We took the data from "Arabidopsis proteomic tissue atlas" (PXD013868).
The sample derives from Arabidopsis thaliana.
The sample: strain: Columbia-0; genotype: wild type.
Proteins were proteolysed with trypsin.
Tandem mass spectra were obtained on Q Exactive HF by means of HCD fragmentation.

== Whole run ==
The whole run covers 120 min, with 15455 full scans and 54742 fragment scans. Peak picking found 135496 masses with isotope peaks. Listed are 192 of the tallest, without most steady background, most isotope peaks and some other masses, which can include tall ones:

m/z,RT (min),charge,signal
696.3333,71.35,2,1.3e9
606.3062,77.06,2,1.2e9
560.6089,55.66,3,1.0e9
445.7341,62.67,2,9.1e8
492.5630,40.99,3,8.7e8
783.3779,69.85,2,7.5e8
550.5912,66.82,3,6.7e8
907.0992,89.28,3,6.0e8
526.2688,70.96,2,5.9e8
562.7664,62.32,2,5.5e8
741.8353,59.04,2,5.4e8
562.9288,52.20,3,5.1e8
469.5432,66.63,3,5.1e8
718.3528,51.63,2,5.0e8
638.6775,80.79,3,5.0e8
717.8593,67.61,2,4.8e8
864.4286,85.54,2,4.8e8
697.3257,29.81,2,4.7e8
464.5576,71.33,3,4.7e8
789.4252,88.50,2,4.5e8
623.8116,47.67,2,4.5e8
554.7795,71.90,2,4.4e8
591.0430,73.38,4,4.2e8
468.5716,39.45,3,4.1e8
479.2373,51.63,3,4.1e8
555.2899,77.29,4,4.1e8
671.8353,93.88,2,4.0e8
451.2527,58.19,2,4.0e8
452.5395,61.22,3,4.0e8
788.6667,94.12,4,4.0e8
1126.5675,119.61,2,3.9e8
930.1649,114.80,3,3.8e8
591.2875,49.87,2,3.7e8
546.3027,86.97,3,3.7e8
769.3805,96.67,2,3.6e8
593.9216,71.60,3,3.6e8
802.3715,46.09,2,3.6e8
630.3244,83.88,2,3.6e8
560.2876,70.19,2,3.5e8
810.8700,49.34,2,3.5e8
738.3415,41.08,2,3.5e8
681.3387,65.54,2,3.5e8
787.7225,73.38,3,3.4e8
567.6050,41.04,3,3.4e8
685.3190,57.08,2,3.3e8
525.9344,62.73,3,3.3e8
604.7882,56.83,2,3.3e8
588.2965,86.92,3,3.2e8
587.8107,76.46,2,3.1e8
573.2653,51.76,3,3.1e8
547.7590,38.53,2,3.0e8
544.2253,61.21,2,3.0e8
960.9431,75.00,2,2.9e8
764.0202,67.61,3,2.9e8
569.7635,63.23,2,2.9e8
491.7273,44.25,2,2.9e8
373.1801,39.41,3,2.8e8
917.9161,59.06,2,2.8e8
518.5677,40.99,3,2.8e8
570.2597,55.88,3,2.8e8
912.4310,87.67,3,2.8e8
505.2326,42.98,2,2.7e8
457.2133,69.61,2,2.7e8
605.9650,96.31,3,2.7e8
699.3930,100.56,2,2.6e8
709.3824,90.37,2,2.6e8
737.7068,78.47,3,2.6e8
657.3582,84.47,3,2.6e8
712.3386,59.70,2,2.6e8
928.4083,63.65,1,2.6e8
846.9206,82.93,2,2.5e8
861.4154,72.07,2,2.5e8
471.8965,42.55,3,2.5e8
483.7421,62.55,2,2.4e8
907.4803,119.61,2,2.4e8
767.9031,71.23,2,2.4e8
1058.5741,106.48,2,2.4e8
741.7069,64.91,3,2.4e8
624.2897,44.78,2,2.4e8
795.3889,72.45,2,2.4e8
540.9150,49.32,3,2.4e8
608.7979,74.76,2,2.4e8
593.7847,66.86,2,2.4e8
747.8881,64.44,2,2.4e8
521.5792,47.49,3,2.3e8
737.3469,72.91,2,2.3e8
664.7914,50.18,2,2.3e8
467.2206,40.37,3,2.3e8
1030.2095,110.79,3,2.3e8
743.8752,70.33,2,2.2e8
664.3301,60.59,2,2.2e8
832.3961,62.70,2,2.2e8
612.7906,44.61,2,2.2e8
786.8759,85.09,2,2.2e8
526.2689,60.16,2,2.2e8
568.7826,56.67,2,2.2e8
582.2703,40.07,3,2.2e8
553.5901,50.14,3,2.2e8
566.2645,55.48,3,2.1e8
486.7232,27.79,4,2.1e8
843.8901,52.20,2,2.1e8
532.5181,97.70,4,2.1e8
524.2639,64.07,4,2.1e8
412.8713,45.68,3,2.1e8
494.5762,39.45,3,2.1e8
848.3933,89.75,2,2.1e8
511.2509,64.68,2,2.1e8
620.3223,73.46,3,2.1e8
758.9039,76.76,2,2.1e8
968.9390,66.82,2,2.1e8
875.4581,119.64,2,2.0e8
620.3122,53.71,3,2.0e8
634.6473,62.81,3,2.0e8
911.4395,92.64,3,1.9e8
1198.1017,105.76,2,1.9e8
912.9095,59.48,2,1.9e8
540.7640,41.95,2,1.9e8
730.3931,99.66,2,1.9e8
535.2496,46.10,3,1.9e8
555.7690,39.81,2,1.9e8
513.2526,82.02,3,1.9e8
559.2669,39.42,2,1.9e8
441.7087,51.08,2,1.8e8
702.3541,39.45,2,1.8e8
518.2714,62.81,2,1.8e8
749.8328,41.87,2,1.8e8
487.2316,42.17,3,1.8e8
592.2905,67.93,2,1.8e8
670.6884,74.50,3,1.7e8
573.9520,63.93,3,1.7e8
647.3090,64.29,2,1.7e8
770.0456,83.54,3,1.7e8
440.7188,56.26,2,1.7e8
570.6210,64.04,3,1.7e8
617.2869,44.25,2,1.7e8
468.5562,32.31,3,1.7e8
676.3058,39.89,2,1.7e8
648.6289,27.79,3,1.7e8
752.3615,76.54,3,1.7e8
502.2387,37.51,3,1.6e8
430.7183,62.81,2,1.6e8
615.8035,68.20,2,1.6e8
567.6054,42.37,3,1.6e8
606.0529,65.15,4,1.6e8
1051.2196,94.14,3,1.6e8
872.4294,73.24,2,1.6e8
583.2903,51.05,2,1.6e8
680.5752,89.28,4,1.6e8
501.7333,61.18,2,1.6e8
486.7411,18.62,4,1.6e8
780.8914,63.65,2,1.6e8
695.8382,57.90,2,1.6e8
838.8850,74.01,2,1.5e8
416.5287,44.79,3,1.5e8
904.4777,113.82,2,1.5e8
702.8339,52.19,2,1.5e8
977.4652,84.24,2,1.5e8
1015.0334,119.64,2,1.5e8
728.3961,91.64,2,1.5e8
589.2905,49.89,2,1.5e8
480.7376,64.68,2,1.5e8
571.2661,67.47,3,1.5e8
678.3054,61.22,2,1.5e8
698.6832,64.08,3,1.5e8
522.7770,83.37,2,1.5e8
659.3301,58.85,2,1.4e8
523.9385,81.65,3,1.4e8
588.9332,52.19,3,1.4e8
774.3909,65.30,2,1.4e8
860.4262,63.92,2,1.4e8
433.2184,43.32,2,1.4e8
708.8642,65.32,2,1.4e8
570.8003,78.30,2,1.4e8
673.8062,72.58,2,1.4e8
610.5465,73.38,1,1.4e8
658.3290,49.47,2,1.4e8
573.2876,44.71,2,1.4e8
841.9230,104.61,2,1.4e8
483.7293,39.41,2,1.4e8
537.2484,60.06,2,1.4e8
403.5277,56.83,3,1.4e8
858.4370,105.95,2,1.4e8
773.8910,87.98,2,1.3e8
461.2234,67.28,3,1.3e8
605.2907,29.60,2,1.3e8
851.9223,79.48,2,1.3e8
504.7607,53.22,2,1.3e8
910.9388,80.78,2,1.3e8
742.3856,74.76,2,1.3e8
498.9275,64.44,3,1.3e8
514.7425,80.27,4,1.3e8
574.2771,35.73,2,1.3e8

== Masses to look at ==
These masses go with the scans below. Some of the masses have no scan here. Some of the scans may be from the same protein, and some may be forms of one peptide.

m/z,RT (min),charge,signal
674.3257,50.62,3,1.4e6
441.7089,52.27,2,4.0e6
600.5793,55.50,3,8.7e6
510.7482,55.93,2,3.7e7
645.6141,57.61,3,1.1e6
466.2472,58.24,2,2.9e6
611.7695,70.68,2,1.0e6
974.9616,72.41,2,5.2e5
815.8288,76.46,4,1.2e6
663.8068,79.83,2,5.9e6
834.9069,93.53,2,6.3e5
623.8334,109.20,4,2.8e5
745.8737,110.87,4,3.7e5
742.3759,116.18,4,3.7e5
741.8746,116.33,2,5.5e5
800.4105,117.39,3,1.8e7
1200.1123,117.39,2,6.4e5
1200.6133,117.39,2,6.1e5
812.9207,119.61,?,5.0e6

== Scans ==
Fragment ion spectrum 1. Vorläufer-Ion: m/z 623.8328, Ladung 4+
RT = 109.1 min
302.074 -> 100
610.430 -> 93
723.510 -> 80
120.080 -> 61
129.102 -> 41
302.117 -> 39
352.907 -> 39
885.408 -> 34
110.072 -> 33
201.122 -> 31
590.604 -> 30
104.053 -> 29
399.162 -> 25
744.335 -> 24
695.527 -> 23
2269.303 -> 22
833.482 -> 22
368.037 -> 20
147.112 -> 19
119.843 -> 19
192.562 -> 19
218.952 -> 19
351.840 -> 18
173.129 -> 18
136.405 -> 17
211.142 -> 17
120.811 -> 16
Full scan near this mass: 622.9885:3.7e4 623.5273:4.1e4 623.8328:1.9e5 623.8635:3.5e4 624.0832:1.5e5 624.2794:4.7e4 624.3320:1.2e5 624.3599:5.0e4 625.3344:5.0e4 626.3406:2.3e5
Proposed peptides:
* KLVVLGIPWDIDSDGLKDYMSK [0.60]
Peak identities: 147.112 = y1 | 885.408 = y15²⁺ | 590.604 = y15³⁺ | 610.430 = b6 | 723.510 = b7 | 129.102 = y1-H2O | 399.162 = int(PWD) | 104.053 = Imm-M

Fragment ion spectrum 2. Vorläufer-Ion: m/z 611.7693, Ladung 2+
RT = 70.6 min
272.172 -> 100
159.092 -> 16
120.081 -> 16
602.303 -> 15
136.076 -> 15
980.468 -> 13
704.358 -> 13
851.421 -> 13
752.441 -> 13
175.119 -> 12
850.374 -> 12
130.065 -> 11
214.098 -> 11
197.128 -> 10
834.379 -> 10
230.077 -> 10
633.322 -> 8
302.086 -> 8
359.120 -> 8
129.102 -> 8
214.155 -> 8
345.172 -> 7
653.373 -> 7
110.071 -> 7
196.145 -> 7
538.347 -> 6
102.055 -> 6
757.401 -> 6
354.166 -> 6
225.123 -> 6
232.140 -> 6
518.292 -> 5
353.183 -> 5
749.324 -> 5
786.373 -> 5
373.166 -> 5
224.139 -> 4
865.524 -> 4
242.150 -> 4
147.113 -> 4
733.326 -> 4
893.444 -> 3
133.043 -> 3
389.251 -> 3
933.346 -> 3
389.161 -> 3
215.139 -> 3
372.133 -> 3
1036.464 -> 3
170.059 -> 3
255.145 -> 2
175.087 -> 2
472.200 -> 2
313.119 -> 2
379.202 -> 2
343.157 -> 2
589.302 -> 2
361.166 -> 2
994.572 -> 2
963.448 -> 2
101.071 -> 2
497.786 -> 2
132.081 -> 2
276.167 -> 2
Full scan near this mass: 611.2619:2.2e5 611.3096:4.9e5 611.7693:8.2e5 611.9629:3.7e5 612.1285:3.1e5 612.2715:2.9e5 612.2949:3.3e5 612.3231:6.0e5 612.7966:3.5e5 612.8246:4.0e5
Proposed peptides:
* WWTSGAM[Oxidation]DPR [0.99]
Peak identities: 175.119 = y1 | 272.172 = y2 | 749.324 = y7 | 850.374 = y8 | 373.166 = b2 | 255.145 = y2-NH3 | 786.373 = y8-CH4SO | 345.172 = a2 | 159.092 = Imm-W
Probably co-isolated: QLEFADEITR [z=2] - 242.150 = b2 | 276.167 = y2 | 389.251 = y3 | 518.292 = y4 | 589.302 = b5 | 633.322 = y5 | 704.358 = y6 | 851.421 = y7 | 980.468 = y8

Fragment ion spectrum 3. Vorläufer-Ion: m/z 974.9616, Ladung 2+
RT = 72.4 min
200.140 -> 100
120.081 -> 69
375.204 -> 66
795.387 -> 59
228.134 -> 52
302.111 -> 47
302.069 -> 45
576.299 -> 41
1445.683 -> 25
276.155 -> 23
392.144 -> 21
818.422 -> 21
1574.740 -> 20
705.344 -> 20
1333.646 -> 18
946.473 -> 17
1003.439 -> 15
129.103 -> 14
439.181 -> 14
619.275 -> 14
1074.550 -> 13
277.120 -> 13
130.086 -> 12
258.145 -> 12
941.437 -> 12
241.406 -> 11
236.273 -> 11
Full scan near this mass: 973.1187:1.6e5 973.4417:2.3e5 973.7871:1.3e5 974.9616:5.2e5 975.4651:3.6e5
Proposed peptides:
* NLFEDQQQQLESNVEK [0.99]
Peak identities: 276.155 = y2 | 576.299 = y5 | 705.344 = y6 | 818.422 = y7 | 946.473 = y8 | 1074.550 = y9 | 1445.683 = y12 | 1574.740 = y13 | 228.134 = b2 | 375.204 = b3 | 619.275 = b5 | 1003.439 = b8 | 129.103 = y1-H2O | 130.086 = y1-NH3 | 258.145 = y2-H2O | 200.140 = a2 | 277.120 = int(FE) | 392.144 = int(FED) | 120.081 = Imm-F

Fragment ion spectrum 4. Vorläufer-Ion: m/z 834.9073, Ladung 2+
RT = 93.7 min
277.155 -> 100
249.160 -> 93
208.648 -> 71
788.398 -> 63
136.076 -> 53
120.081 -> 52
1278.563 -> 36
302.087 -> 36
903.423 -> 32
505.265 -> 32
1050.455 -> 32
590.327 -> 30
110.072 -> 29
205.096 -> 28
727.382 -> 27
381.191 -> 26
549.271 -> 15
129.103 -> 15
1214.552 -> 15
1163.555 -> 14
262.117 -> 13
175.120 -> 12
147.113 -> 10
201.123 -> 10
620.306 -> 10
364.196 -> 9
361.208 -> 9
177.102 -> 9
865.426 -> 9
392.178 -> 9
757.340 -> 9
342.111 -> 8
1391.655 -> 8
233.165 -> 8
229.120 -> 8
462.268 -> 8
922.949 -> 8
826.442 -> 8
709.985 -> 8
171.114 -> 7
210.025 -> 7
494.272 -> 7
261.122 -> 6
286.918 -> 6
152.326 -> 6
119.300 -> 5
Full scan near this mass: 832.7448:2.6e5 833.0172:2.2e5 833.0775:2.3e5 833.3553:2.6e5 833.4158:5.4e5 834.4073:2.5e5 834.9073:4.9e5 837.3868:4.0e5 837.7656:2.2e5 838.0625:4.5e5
Proposed peptides:
* YLIDLM[Oxidation]DPAAGMVDK via the M+1 peak [0.99]
Peak identities: 147.113 = y1 | 361.208 = y3 | 549.271 = y5 | 620.306 = y6 | 788.398 = y8 | 903.423 = y9 | 1050.455 = y10 | 1278.563 = y12 | 1391.655 = y13 | 277.155 = b2 | 505.265 = b4 | 129.103 = y1-H2O | 249.160 = a2 | 201.123 = int(ID-CO) | 229.120 = int(ID) | 136.076 = Imm-Y

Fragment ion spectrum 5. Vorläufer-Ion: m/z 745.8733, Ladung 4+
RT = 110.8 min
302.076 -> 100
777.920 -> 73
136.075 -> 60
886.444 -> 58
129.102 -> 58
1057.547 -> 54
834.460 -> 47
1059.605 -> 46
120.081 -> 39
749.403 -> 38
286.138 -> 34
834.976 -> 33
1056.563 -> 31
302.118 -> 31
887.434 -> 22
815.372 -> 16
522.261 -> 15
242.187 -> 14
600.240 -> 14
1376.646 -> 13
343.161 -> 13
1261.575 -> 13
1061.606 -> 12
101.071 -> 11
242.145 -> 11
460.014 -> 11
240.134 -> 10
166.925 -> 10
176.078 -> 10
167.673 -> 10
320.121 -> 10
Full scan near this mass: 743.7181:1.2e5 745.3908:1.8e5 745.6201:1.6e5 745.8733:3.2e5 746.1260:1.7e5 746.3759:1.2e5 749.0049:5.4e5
Proposed peptides:
* KM[Oxidation]YEC[Carbamidomethyl]IENDLLGSLQLGIHNISPYR via the M+1 peak [0.90]
Peak identities: 522.261 = y4 | 749.403 = y6 | 886.444 = y7 | 1056.563 = y9 | 777.920 = y14²⁺ | 834.460 = y15²⁺ | 600.240 = b9²⁺ | 343.161 = int(NDL) | 101.071 = Imm-Q | 136.075 = Imm-Y

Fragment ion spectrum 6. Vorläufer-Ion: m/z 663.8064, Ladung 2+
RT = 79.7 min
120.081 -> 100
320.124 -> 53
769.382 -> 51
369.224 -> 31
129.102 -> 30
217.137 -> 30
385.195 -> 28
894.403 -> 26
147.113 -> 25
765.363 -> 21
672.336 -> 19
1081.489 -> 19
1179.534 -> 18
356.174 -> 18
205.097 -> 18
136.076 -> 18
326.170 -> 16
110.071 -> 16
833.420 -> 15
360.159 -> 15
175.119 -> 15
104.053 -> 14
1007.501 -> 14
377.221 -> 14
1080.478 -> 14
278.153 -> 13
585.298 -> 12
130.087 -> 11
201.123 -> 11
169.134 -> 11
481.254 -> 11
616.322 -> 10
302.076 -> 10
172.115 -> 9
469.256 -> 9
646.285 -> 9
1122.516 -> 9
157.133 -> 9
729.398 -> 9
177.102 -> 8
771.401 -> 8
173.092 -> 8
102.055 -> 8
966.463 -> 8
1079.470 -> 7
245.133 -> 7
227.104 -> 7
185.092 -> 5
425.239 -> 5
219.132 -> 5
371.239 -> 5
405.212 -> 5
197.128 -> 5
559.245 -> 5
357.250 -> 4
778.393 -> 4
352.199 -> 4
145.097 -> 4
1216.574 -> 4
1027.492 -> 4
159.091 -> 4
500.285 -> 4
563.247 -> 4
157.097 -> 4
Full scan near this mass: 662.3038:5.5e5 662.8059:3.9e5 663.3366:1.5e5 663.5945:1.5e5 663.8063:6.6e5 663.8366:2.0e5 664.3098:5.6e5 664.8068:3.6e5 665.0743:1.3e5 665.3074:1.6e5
Proposed peptides:
* FGDLEDC[Carbamidomethyl]IVMK [0.99]
Peak identities: 147.113 = y1 | 278.153 = y2 | 377.221 = y3 | 765.363 = y6 | 894.403 = y7 | 1122.516 = y9 | 1179.534 = y10 | 205.097 = b2 | 320.124 = b3 | 129.102 = y1-H2O | 130.087 = y1-NH3 | 177.102 = a2 | 102.055 = Imm-E | 104.053 = Imm-M | 120.081 = Imm-F
Probably co-isolated: FAHLFLEEDNKPVEVLPSSEPPR [z=4] - 175.119 = y1 | 356.174 = b3 | 369.224 = y3 | 469.256 = b4 | 585.298 = y5 | 616.322 = b5 | 769.382 = y7

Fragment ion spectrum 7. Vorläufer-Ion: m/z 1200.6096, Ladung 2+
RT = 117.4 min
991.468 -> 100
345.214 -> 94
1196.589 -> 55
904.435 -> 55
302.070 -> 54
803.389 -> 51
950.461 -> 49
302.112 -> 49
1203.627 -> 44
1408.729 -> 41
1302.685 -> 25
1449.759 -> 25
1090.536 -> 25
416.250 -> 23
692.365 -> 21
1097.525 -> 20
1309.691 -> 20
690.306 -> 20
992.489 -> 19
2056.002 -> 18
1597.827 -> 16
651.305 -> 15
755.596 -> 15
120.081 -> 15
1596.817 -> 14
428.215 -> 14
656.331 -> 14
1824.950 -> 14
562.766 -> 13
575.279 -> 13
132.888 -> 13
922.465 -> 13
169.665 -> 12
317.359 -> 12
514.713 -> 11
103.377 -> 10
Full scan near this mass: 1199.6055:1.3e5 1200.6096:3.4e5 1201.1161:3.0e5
Proposed peptides:
* FPSDKDLFFVLVSPDFEAPTK via the M+1 peak [0.99]
Peak identities: 345.214 = y3 | 416.250 = y4 | 692.365 = y6 | 904.435 = y8 | 991.468 = y9 | 1090.536 = y10 | 1203.627 = y11 | 1302.685 = y12 | 1449.759 = y13 | 1596.817 = y14 | 1824.950 = y16 | 575.279 = b5 | 690.306 = b6 | 803.389 = b7 | 950.461 = b8 | 1097.525 = b9 | 1196.589 = b10 | 1309.691 = b11 | 1408.729 = b12 | 992.489 = b17²⁺ | 922.465 = a8 | 428.215 = int(PSDK) | 120.081 = Imm-F | 1597.827 = y14 isotope

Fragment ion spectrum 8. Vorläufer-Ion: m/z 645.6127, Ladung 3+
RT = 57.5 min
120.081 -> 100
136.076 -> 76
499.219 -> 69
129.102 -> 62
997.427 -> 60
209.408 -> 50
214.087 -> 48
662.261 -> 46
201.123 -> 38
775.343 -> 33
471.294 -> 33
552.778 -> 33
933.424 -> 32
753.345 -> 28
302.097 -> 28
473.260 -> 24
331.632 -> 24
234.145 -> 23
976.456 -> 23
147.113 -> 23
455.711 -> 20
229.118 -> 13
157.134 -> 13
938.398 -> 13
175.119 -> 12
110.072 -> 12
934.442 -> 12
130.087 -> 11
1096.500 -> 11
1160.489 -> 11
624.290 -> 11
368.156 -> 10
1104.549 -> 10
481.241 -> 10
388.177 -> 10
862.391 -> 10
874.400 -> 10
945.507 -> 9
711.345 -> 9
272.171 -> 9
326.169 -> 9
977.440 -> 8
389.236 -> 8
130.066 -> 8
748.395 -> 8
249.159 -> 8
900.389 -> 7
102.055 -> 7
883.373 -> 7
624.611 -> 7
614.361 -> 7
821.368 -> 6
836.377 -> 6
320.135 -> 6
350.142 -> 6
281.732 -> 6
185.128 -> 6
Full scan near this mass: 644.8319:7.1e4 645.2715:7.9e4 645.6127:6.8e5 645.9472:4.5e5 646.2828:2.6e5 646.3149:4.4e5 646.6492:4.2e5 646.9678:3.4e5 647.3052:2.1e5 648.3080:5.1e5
Proposed peptides:
* FM[Oxidation]ETHIYPM[Oxidation]ENEFSK [0.99]
Peak identities: 147.113 = y1 | 234.145 = y2 | 624.290 = y5 | 753.345 = y6 | 900.389 = y7 | 997.427 = y8 | 499.219 = y8²⁺ | 1160.489 = y9 | 662.261 = b5 | 331.632 = b5²⁺ | 775.343 = b6 | 388.177 = b6²⁺ | 938.398 = b7 | 129.102 = y1-H2O | 130.087 = y1-NH3 | 836.377 = y7-CH4SO | 933.424 = y8-CH4SO | 1096.500 = y9-CH4SO | 711.345 = b6-CH4SO | 368.156 = int(ETH) | 481.241 = int(ETHI) | 102.055 = Imm-E | 110.072 = Imm-H | 120.081 = Imm-F | 136.076 = Imm-Y

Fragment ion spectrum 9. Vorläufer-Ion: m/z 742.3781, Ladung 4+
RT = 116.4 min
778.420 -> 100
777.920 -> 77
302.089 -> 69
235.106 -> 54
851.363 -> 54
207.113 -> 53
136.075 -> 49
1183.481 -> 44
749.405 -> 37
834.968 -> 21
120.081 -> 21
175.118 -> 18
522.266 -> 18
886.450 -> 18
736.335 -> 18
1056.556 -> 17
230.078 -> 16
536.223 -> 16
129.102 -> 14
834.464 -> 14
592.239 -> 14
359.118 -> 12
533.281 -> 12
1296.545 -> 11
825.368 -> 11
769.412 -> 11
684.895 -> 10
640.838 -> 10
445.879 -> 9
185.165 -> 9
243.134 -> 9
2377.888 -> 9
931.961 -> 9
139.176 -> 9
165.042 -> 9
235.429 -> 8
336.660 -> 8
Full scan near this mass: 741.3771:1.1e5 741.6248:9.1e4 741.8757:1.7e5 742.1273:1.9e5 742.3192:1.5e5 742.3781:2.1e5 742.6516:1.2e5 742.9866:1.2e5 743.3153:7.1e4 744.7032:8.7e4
Proposed peptides:
* KMYEC[Carbamidomethyl]IENDLLGSLQLGIHNISPYR via the M+3 peak [0.90]
Peak identities: 175.118 = y1 | 522.266 = y4 | 886.450 = y7 | 1056.556 = y9 | 777.920 = y14²⁺ | 834.464 = y15²⁺ | 825.368 = b6 | 1183.481 = b9 | 592.239 = b9²⁺ | 1296.545 = b10 | 640.838 = y11-NH3²⁺ | 769.412 = y14-NH3²⁺ | 359.118 = int(END) | 136.075 = Imm-Y | 778.420 = y14²⁺ isotope | 834.968 = y15²⁺ isotope

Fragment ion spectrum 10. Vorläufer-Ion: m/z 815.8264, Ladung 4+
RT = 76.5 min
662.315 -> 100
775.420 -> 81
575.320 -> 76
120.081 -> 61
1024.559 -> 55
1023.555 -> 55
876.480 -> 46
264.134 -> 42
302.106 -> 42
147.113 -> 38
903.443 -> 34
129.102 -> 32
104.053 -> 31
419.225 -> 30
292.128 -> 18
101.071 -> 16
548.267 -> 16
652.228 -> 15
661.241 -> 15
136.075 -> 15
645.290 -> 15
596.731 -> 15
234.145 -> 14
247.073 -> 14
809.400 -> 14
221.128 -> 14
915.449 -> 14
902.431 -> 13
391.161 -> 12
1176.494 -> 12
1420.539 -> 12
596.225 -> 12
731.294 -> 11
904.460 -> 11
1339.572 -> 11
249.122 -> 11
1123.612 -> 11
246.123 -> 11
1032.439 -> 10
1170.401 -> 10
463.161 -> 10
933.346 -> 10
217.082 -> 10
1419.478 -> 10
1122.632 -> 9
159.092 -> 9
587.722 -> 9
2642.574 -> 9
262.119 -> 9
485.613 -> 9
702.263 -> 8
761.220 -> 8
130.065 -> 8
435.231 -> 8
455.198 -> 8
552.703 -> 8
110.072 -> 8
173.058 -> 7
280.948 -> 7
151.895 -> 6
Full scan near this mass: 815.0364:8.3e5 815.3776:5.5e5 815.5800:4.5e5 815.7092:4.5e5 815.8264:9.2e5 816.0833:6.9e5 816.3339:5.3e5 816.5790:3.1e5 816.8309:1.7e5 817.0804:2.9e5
Proposed peptides:
* MDC[Carbamidomethyl]GHC[Carbamidomethyl]FC[Carbamidomethyl]NNC[Carbamidomethyl]WTEHFTVQINEGQSK via the M+1 peak [0.60]
* MDC[Carbamidomethyl]GHC[Carbamidomethyl]FC[Carbamidomethyl]N[Deamidated]NC[Carbamidomethyl]WTEHFTVQINEGQSK [0.15]
* MDC[Carbamidomethyl]GHC[Carbamidomethyl]FC[Carbamidomethyl]NN[Deamidated]C[Carbamidomethyl]WTEHFTVQINEGQSK [0.15]
The extra dalton could be deamidation or an isotope peak.
Peak identities for the leading candidate: 147.113 = y1 | 234.145 = y2 | 419.225 = y4 | 548.267 = y5 | 662.315 = y6 | 903.443 = y8 | 809.400 = y14²⁺ | 902.431 = y15²⁺ | 1176.494 = y19²⁺ | 247.073 = b2 | 761.220 = b6 | 129.102 = y1-H2O | 645.290 = y6-NH3 | 1170.401 = b18-NH3²⁺ | 101.071 = Imm-Q | 104.053 = Imm-M | 110.072 = Imm-H | 120.081 = Imm-F | 159.092 = Imm-W

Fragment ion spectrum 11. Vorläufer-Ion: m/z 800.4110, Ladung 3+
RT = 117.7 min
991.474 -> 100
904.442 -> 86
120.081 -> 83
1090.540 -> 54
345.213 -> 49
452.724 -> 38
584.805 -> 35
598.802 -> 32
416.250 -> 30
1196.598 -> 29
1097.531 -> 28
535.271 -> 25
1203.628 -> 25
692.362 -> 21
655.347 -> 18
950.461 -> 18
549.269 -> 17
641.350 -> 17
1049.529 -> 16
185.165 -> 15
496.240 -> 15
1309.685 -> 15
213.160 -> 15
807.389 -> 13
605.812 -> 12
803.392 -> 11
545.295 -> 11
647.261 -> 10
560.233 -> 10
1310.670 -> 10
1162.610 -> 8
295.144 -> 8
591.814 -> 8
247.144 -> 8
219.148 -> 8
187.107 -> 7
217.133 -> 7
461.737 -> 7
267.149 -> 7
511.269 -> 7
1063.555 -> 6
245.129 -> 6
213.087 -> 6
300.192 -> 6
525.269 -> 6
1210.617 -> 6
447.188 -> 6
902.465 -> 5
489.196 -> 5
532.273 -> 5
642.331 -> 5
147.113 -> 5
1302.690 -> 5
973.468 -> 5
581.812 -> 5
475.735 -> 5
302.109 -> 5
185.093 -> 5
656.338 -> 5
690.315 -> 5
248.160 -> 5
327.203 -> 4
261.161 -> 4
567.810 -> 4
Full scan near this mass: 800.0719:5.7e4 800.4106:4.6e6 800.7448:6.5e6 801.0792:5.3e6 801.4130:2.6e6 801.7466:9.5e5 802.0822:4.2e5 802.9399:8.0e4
Proposed peptides:
* FPSDKDLFFVLVSPDFEAPTK [0.99]
Peak identities: 147.113 = y1 | 248.160 = y2 | 345.213 = y3 | 416.250 = y4 | 545.295 = y5 | 692.362 = y6 | 807.389 = y7 | 904.442 = y8 | 452.724 = y8²⁺ | 991.474 = y9 | 496.240 = y9²⁺ | 1090.540 = y10 | 1203.628 = y11 | 1302.690 = y12 | 245.129 = b2 | 447.188 = b4 | 690.315 = b6 | 803.392 = b7 | 950.461 = b8 | 475.735 = b8²⁺ | 1097.531 = b9 | 549.269 = b9²⁺ | 1196.598 = b10 | 598.802 = b10²⁺ | 1309.685 = b11 | 655.347 = b11²⁺ | 327.203 = y3-H2O | 973.468 = y9-H2O | 217.133 = a2 | 185.093 = int(PS) | 185.165 = int(VL-CO) | 187.107 = int(VS) | 213.087 = int(PD) | 213.160 = int(VL) | 219.148 = int(FV-CO) | 247.144 = int(FV) | 261.161 = int(LF) | 267.149 = int(FF-CO) | 295.144 = int(FF) | 300.192 = int(LVS) | 489.196 = int(PDFE) | 560.233 = int(PDFEA) | 120.081 = Imm-F

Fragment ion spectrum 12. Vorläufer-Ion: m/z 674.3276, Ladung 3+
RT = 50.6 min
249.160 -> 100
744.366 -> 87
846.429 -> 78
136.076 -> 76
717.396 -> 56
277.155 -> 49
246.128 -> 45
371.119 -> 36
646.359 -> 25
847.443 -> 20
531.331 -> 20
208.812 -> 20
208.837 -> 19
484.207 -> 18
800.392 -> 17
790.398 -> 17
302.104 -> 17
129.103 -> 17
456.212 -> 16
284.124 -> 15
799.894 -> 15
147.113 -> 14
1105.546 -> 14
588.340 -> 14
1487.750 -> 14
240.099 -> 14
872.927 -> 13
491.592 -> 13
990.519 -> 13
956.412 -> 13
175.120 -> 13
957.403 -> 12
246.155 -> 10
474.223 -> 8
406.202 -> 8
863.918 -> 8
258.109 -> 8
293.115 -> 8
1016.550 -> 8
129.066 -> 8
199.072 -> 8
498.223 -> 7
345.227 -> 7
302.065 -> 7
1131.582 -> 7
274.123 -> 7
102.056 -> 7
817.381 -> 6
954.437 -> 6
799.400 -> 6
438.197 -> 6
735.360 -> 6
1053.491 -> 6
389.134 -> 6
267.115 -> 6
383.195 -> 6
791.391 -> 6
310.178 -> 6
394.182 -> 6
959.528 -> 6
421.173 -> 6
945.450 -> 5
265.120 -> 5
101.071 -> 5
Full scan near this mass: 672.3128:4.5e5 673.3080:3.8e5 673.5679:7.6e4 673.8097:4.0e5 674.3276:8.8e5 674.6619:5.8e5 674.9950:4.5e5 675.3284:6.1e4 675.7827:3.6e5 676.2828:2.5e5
Proposed peptides:
* LYEQPGEVDSLDSPSKEK [0.99]
Peak identities: 147.113 = y1 | 588.340 = y5 | 790.398 = y7 | 990.519 = y9 | 1105.546 = y10 | 1487.750 = y14 | 744.366 = y14²⁺ | 872.927 = y16²⁺ | 954.437 = y17²⁺ | 277.155 = b2 | 406.202 = b3 | 817.381 = b7 | 129.103 = y1-H2O | 735.360 = y14-H2O²⁺ | 799.400 = y15-H2O²⁺ | 799.894 = y15-NH3²⁺ | 863.918 = y16-H2O²⁺ | 945.450 = y17-H2O²⁺ | 249.160 = a2 | 240.099 = int(EQ-H2O) | 258.109 = int(EQ) | 265.120 = int(YE-CO) | 284.124 = int(PGE) | 293.115 = int(YE) | 383.195 = int(PGEV) | 421.173 = int(YEQ) | 498.223 = int(PGEVD) | 101.071 = Imm-Q | 102.056 = Imm-E | 136.076 = Imm-Y | 800.392 = y15-NH3²⁺ isotope

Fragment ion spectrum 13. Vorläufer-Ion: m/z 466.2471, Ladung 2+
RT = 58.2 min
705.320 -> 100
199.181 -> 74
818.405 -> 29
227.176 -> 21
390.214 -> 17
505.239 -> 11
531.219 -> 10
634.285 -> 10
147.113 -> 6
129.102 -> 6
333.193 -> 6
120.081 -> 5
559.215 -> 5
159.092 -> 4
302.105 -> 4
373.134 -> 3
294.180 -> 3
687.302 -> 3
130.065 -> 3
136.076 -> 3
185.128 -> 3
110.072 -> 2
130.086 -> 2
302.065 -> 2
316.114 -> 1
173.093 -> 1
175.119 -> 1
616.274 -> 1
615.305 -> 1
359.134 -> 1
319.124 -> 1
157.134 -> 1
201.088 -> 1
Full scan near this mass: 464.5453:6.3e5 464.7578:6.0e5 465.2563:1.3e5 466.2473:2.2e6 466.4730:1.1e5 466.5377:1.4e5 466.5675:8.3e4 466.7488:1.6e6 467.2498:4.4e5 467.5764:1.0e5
Proposed peptides:
* LLAEDGWK [0.99]
Peak identities: 147.113 = y1 | 333.193 = y2 | 390.214 = y3 | 505.239 = y4 | 634.285 = y5 | 705.320 = y6 | 818.405 = y7 | 227.176 = b2 | 129.102 = y1-H2O | 130.086 = y1-NH3 | 616.274 = y5-H2O | 199.181 = a2 | 157.134 = int(LA-CO) | 173.093 = int(AE-CO) | 185.128 = int(LA) | 201.088 = int(AE) | 316.114 = int(AED) | 359.134 = int(DGW) | 373.134 = int(AEDG) | 159.092 = Imm-W

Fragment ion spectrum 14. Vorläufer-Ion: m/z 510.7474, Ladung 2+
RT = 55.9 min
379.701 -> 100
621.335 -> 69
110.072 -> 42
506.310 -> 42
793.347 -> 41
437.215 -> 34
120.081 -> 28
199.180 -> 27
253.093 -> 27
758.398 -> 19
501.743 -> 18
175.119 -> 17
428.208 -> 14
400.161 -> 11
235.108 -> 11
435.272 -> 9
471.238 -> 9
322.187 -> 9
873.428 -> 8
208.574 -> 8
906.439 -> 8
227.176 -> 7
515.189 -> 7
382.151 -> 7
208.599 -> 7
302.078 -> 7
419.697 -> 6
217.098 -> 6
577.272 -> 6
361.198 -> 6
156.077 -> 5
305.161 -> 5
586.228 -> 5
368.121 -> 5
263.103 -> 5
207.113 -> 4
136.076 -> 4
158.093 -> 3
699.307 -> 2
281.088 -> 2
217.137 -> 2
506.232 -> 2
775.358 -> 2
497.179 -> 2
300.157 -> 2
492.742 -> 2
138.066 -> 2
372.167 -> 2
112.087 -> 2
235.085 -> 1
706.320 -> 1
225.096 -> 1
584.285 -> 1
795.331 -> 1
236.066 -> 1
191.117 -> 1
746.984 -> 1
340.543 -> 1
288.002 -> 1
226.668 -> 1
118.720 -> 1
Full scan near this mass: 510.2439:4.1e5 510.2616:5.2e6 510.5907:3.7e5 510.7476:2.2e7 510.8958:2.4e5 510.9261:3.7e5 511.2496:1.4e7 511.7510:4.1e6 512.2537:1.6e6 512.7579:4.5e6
Proposed peptides:
* FDHDALFR [0.99]
Peak identities: 175.119 = y1 | 322.187 = y2 | 435.272 = y3 | 506.310 = y4 | 621.335 = y5 | 758.398 = y6 | 379.701 = y6²⁺ | 873.428 = y7 | 437.215 = y7²⁺ | 263.103 = b2 | 400.161 = b3 | 515.189 = b4 | 586.228 = b5 | 699.307 = b6 | 158.093 = y1-NH3 | 305.161 = y2-NH3 | 428.208 = y7-H2O²⁺ | 382.151 = b3-H2O | 497.179 = b4-H2O | 235.108 = a2 | 372.167 = a3 | 501.743 = prec-H2O²⁺ | 253.093 = int(DH) | 300.157 = int(DAL) | 368.121 = int(DHD) | 110.072 = Imm-H | 112.087 = Imm-R-NH3 | 120.081 = Imm-F

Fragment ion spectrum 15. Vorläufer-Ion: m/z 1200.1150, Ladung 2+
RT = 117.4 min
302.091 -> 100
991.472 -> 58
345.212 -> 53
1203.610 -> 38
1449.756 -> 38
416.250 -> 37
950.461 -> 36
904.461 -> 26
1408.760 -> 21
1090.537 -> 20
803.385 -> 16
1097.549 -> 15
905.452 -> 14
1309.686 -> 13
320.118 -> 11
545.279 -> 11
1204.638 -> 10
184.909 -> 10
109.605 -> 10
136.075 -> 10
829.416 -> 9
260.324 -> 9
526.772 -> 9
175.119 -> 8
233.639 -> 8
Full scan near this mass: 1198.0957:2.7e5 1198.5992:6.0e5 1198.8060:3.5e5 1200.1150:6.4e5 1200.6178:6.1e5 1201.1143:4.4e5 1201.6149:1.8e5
Same neutral mass as scan 11, in a different charge state and at about the same time. Recurring here: that scan's b8, b9, b11, y3, y4, y9, y10 and y11.
Proposed peptides:
* FPSDKDLFFVLVSPDFEAPTK [0.90]
Peak identities: 345.212 = y3 | 416.250 = y4 | 991.472 = y9 | 1090.537 = y10 | 1203.610 = y11 | 1449.756 = y13 | 803.385 = b7 | 950.461 = b8 | 1097.549 = b9 | 1309.686 = b11 | 1408.760 = b12 | 904.461 = y16-NH3²⁺

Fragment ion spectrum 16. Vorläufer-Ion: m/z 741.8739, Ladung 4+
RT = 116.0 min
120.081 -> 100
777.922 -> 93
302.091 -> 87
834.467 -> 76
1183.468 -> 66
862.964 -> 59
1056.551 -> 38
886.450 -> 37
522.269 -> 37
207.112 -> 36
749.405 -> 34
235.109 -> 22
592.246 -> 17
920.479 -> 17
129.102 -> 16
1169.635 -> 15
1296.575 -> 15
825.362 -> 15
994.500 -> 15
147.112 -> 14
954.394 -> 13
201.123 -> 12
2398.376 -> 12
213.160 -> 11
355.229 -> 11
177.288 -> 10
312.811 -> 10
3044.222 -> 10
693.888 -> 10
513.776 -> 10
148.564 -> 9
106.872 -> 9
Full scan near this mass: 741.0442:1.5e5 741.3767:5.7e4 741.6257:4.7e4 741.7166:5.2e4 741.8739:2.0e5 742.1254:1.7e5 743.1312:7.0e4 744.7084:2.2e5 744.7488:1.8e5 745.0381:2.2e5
Proposed peptides:
* KMYEC[Carbamidomethyl]IENDLLGSLQLGIHNISPYR via the M+1 peak [0.90]
Peak identities: 522.269 = y4 | 749.405 = y6 | 886.450 = y7 | 1056.551 = y9 | 1169.635 = y10 | 777.922 = y14²⁺ | 834.467 = y15²⁺ | 825.362 = b6 | 954.394 = b7 | 1183.468 = b9 | 592.246 = b9²⁺ | 1296.575 = b10 | 201.123 = int(SL)

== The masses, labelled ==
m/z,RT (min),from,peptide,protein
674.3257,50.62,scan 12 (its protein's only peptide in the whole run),LYEQPGEVDSLDSPSKEK,Alpha/beta-Hydrolases superfamily protein (F4JTD8) (rests on one peptide)
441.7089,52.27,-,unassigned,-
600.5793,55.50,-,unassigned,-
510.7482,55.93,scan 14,FDHDALFR,IBR3
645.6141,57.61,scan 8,FM[Oxidation]ETHIYPM[Oxidation]ENEFSK,IBR3
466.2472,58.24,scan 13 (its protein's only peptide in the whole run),LLAEDGWK,Putative mitochondrial carrier protein (Q9LFW2) (rests on one peptide)
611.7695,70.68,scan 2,WWTSGAM[Oxidation]DPR,IBR3
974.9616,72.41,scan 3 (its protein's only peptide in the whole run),NLFEDQQQQLESNVEK,ARI1 (rests on one peptide)
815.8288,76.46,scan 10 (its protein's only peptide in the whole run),MDC[Carbamidomethyl]GHC[Carbamidomethyl]FC[Carbamidomethyl]NNC[Carbamidomethyl]WTEHFTVQINEGQSK via the M+1 peak (uncertain),ARI1 (rests on one peptide)
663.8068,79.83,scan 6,FGDLEDC[Carbamidomethyl]IVMK,hypothetical protein (A0A7G2F3V0)
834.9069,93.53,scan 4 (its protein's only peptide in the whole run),YLIDLM[Oxidation]DPAAGMVDK via the M+1 peak,PUB4 (rests on one peptide)
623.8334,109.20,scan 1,KLVVLGIPWDIDSDGLKDYMSK (uncertain),"hypothetical protein (A0A7G2F3V0), if the peptide is right"
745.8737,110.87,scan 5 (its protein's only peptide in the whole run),KM[Oxidation]YEC[Carbamidomethyl]IENDLLGSLQLGIHNISPYR via the M+1 peak,ARI1 (rests on one peptide)
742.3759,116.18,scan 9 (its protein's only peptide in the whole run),KMYEC[Carbamidomethyl]IENDLLGSLQLGIHNISPYR via the M+3 peak,ARI1 (rests on one peptide)
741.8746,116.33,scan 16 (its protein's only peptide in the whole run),KMYEC[Carbamidomethyl]IENDLLGSLQLGIHNISPYR via the M+1 peak,ARI1 (rests on one peptide)
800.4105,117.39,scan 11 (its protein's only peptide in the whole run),FPSDKDLFFVLVSPDFEAPTK,HSK (rests on one peptide)
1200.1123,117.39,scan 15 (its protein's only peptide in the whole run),FPSDKDLFFVLVSPDFEAPTK,HSK (rests on one peptide)
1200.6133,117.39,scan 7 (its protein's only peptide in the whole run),FPSDKDLFFVLVSPDFEAPTK via the M+1 peak,HSK (rests on one peptide)
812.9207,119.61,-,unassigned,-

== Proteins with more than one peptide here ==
- Scans 2, 8 and 14: 3 peptides of Probable acyl-CoA dehydrogenase IBR3 (IBR3, Q8RWZ3). These scans cover residues 18-25, 416-430 and 588-597 of its 824 residues.
- Scans 3, 5, 9, 10 and 16: 3 peptides of Probable E3 ubiquitin-protein ligase ARI1 (ARI1, Q949V6). These scans cover residues 138-163, 438-453 and 490-514 of its 597 residues.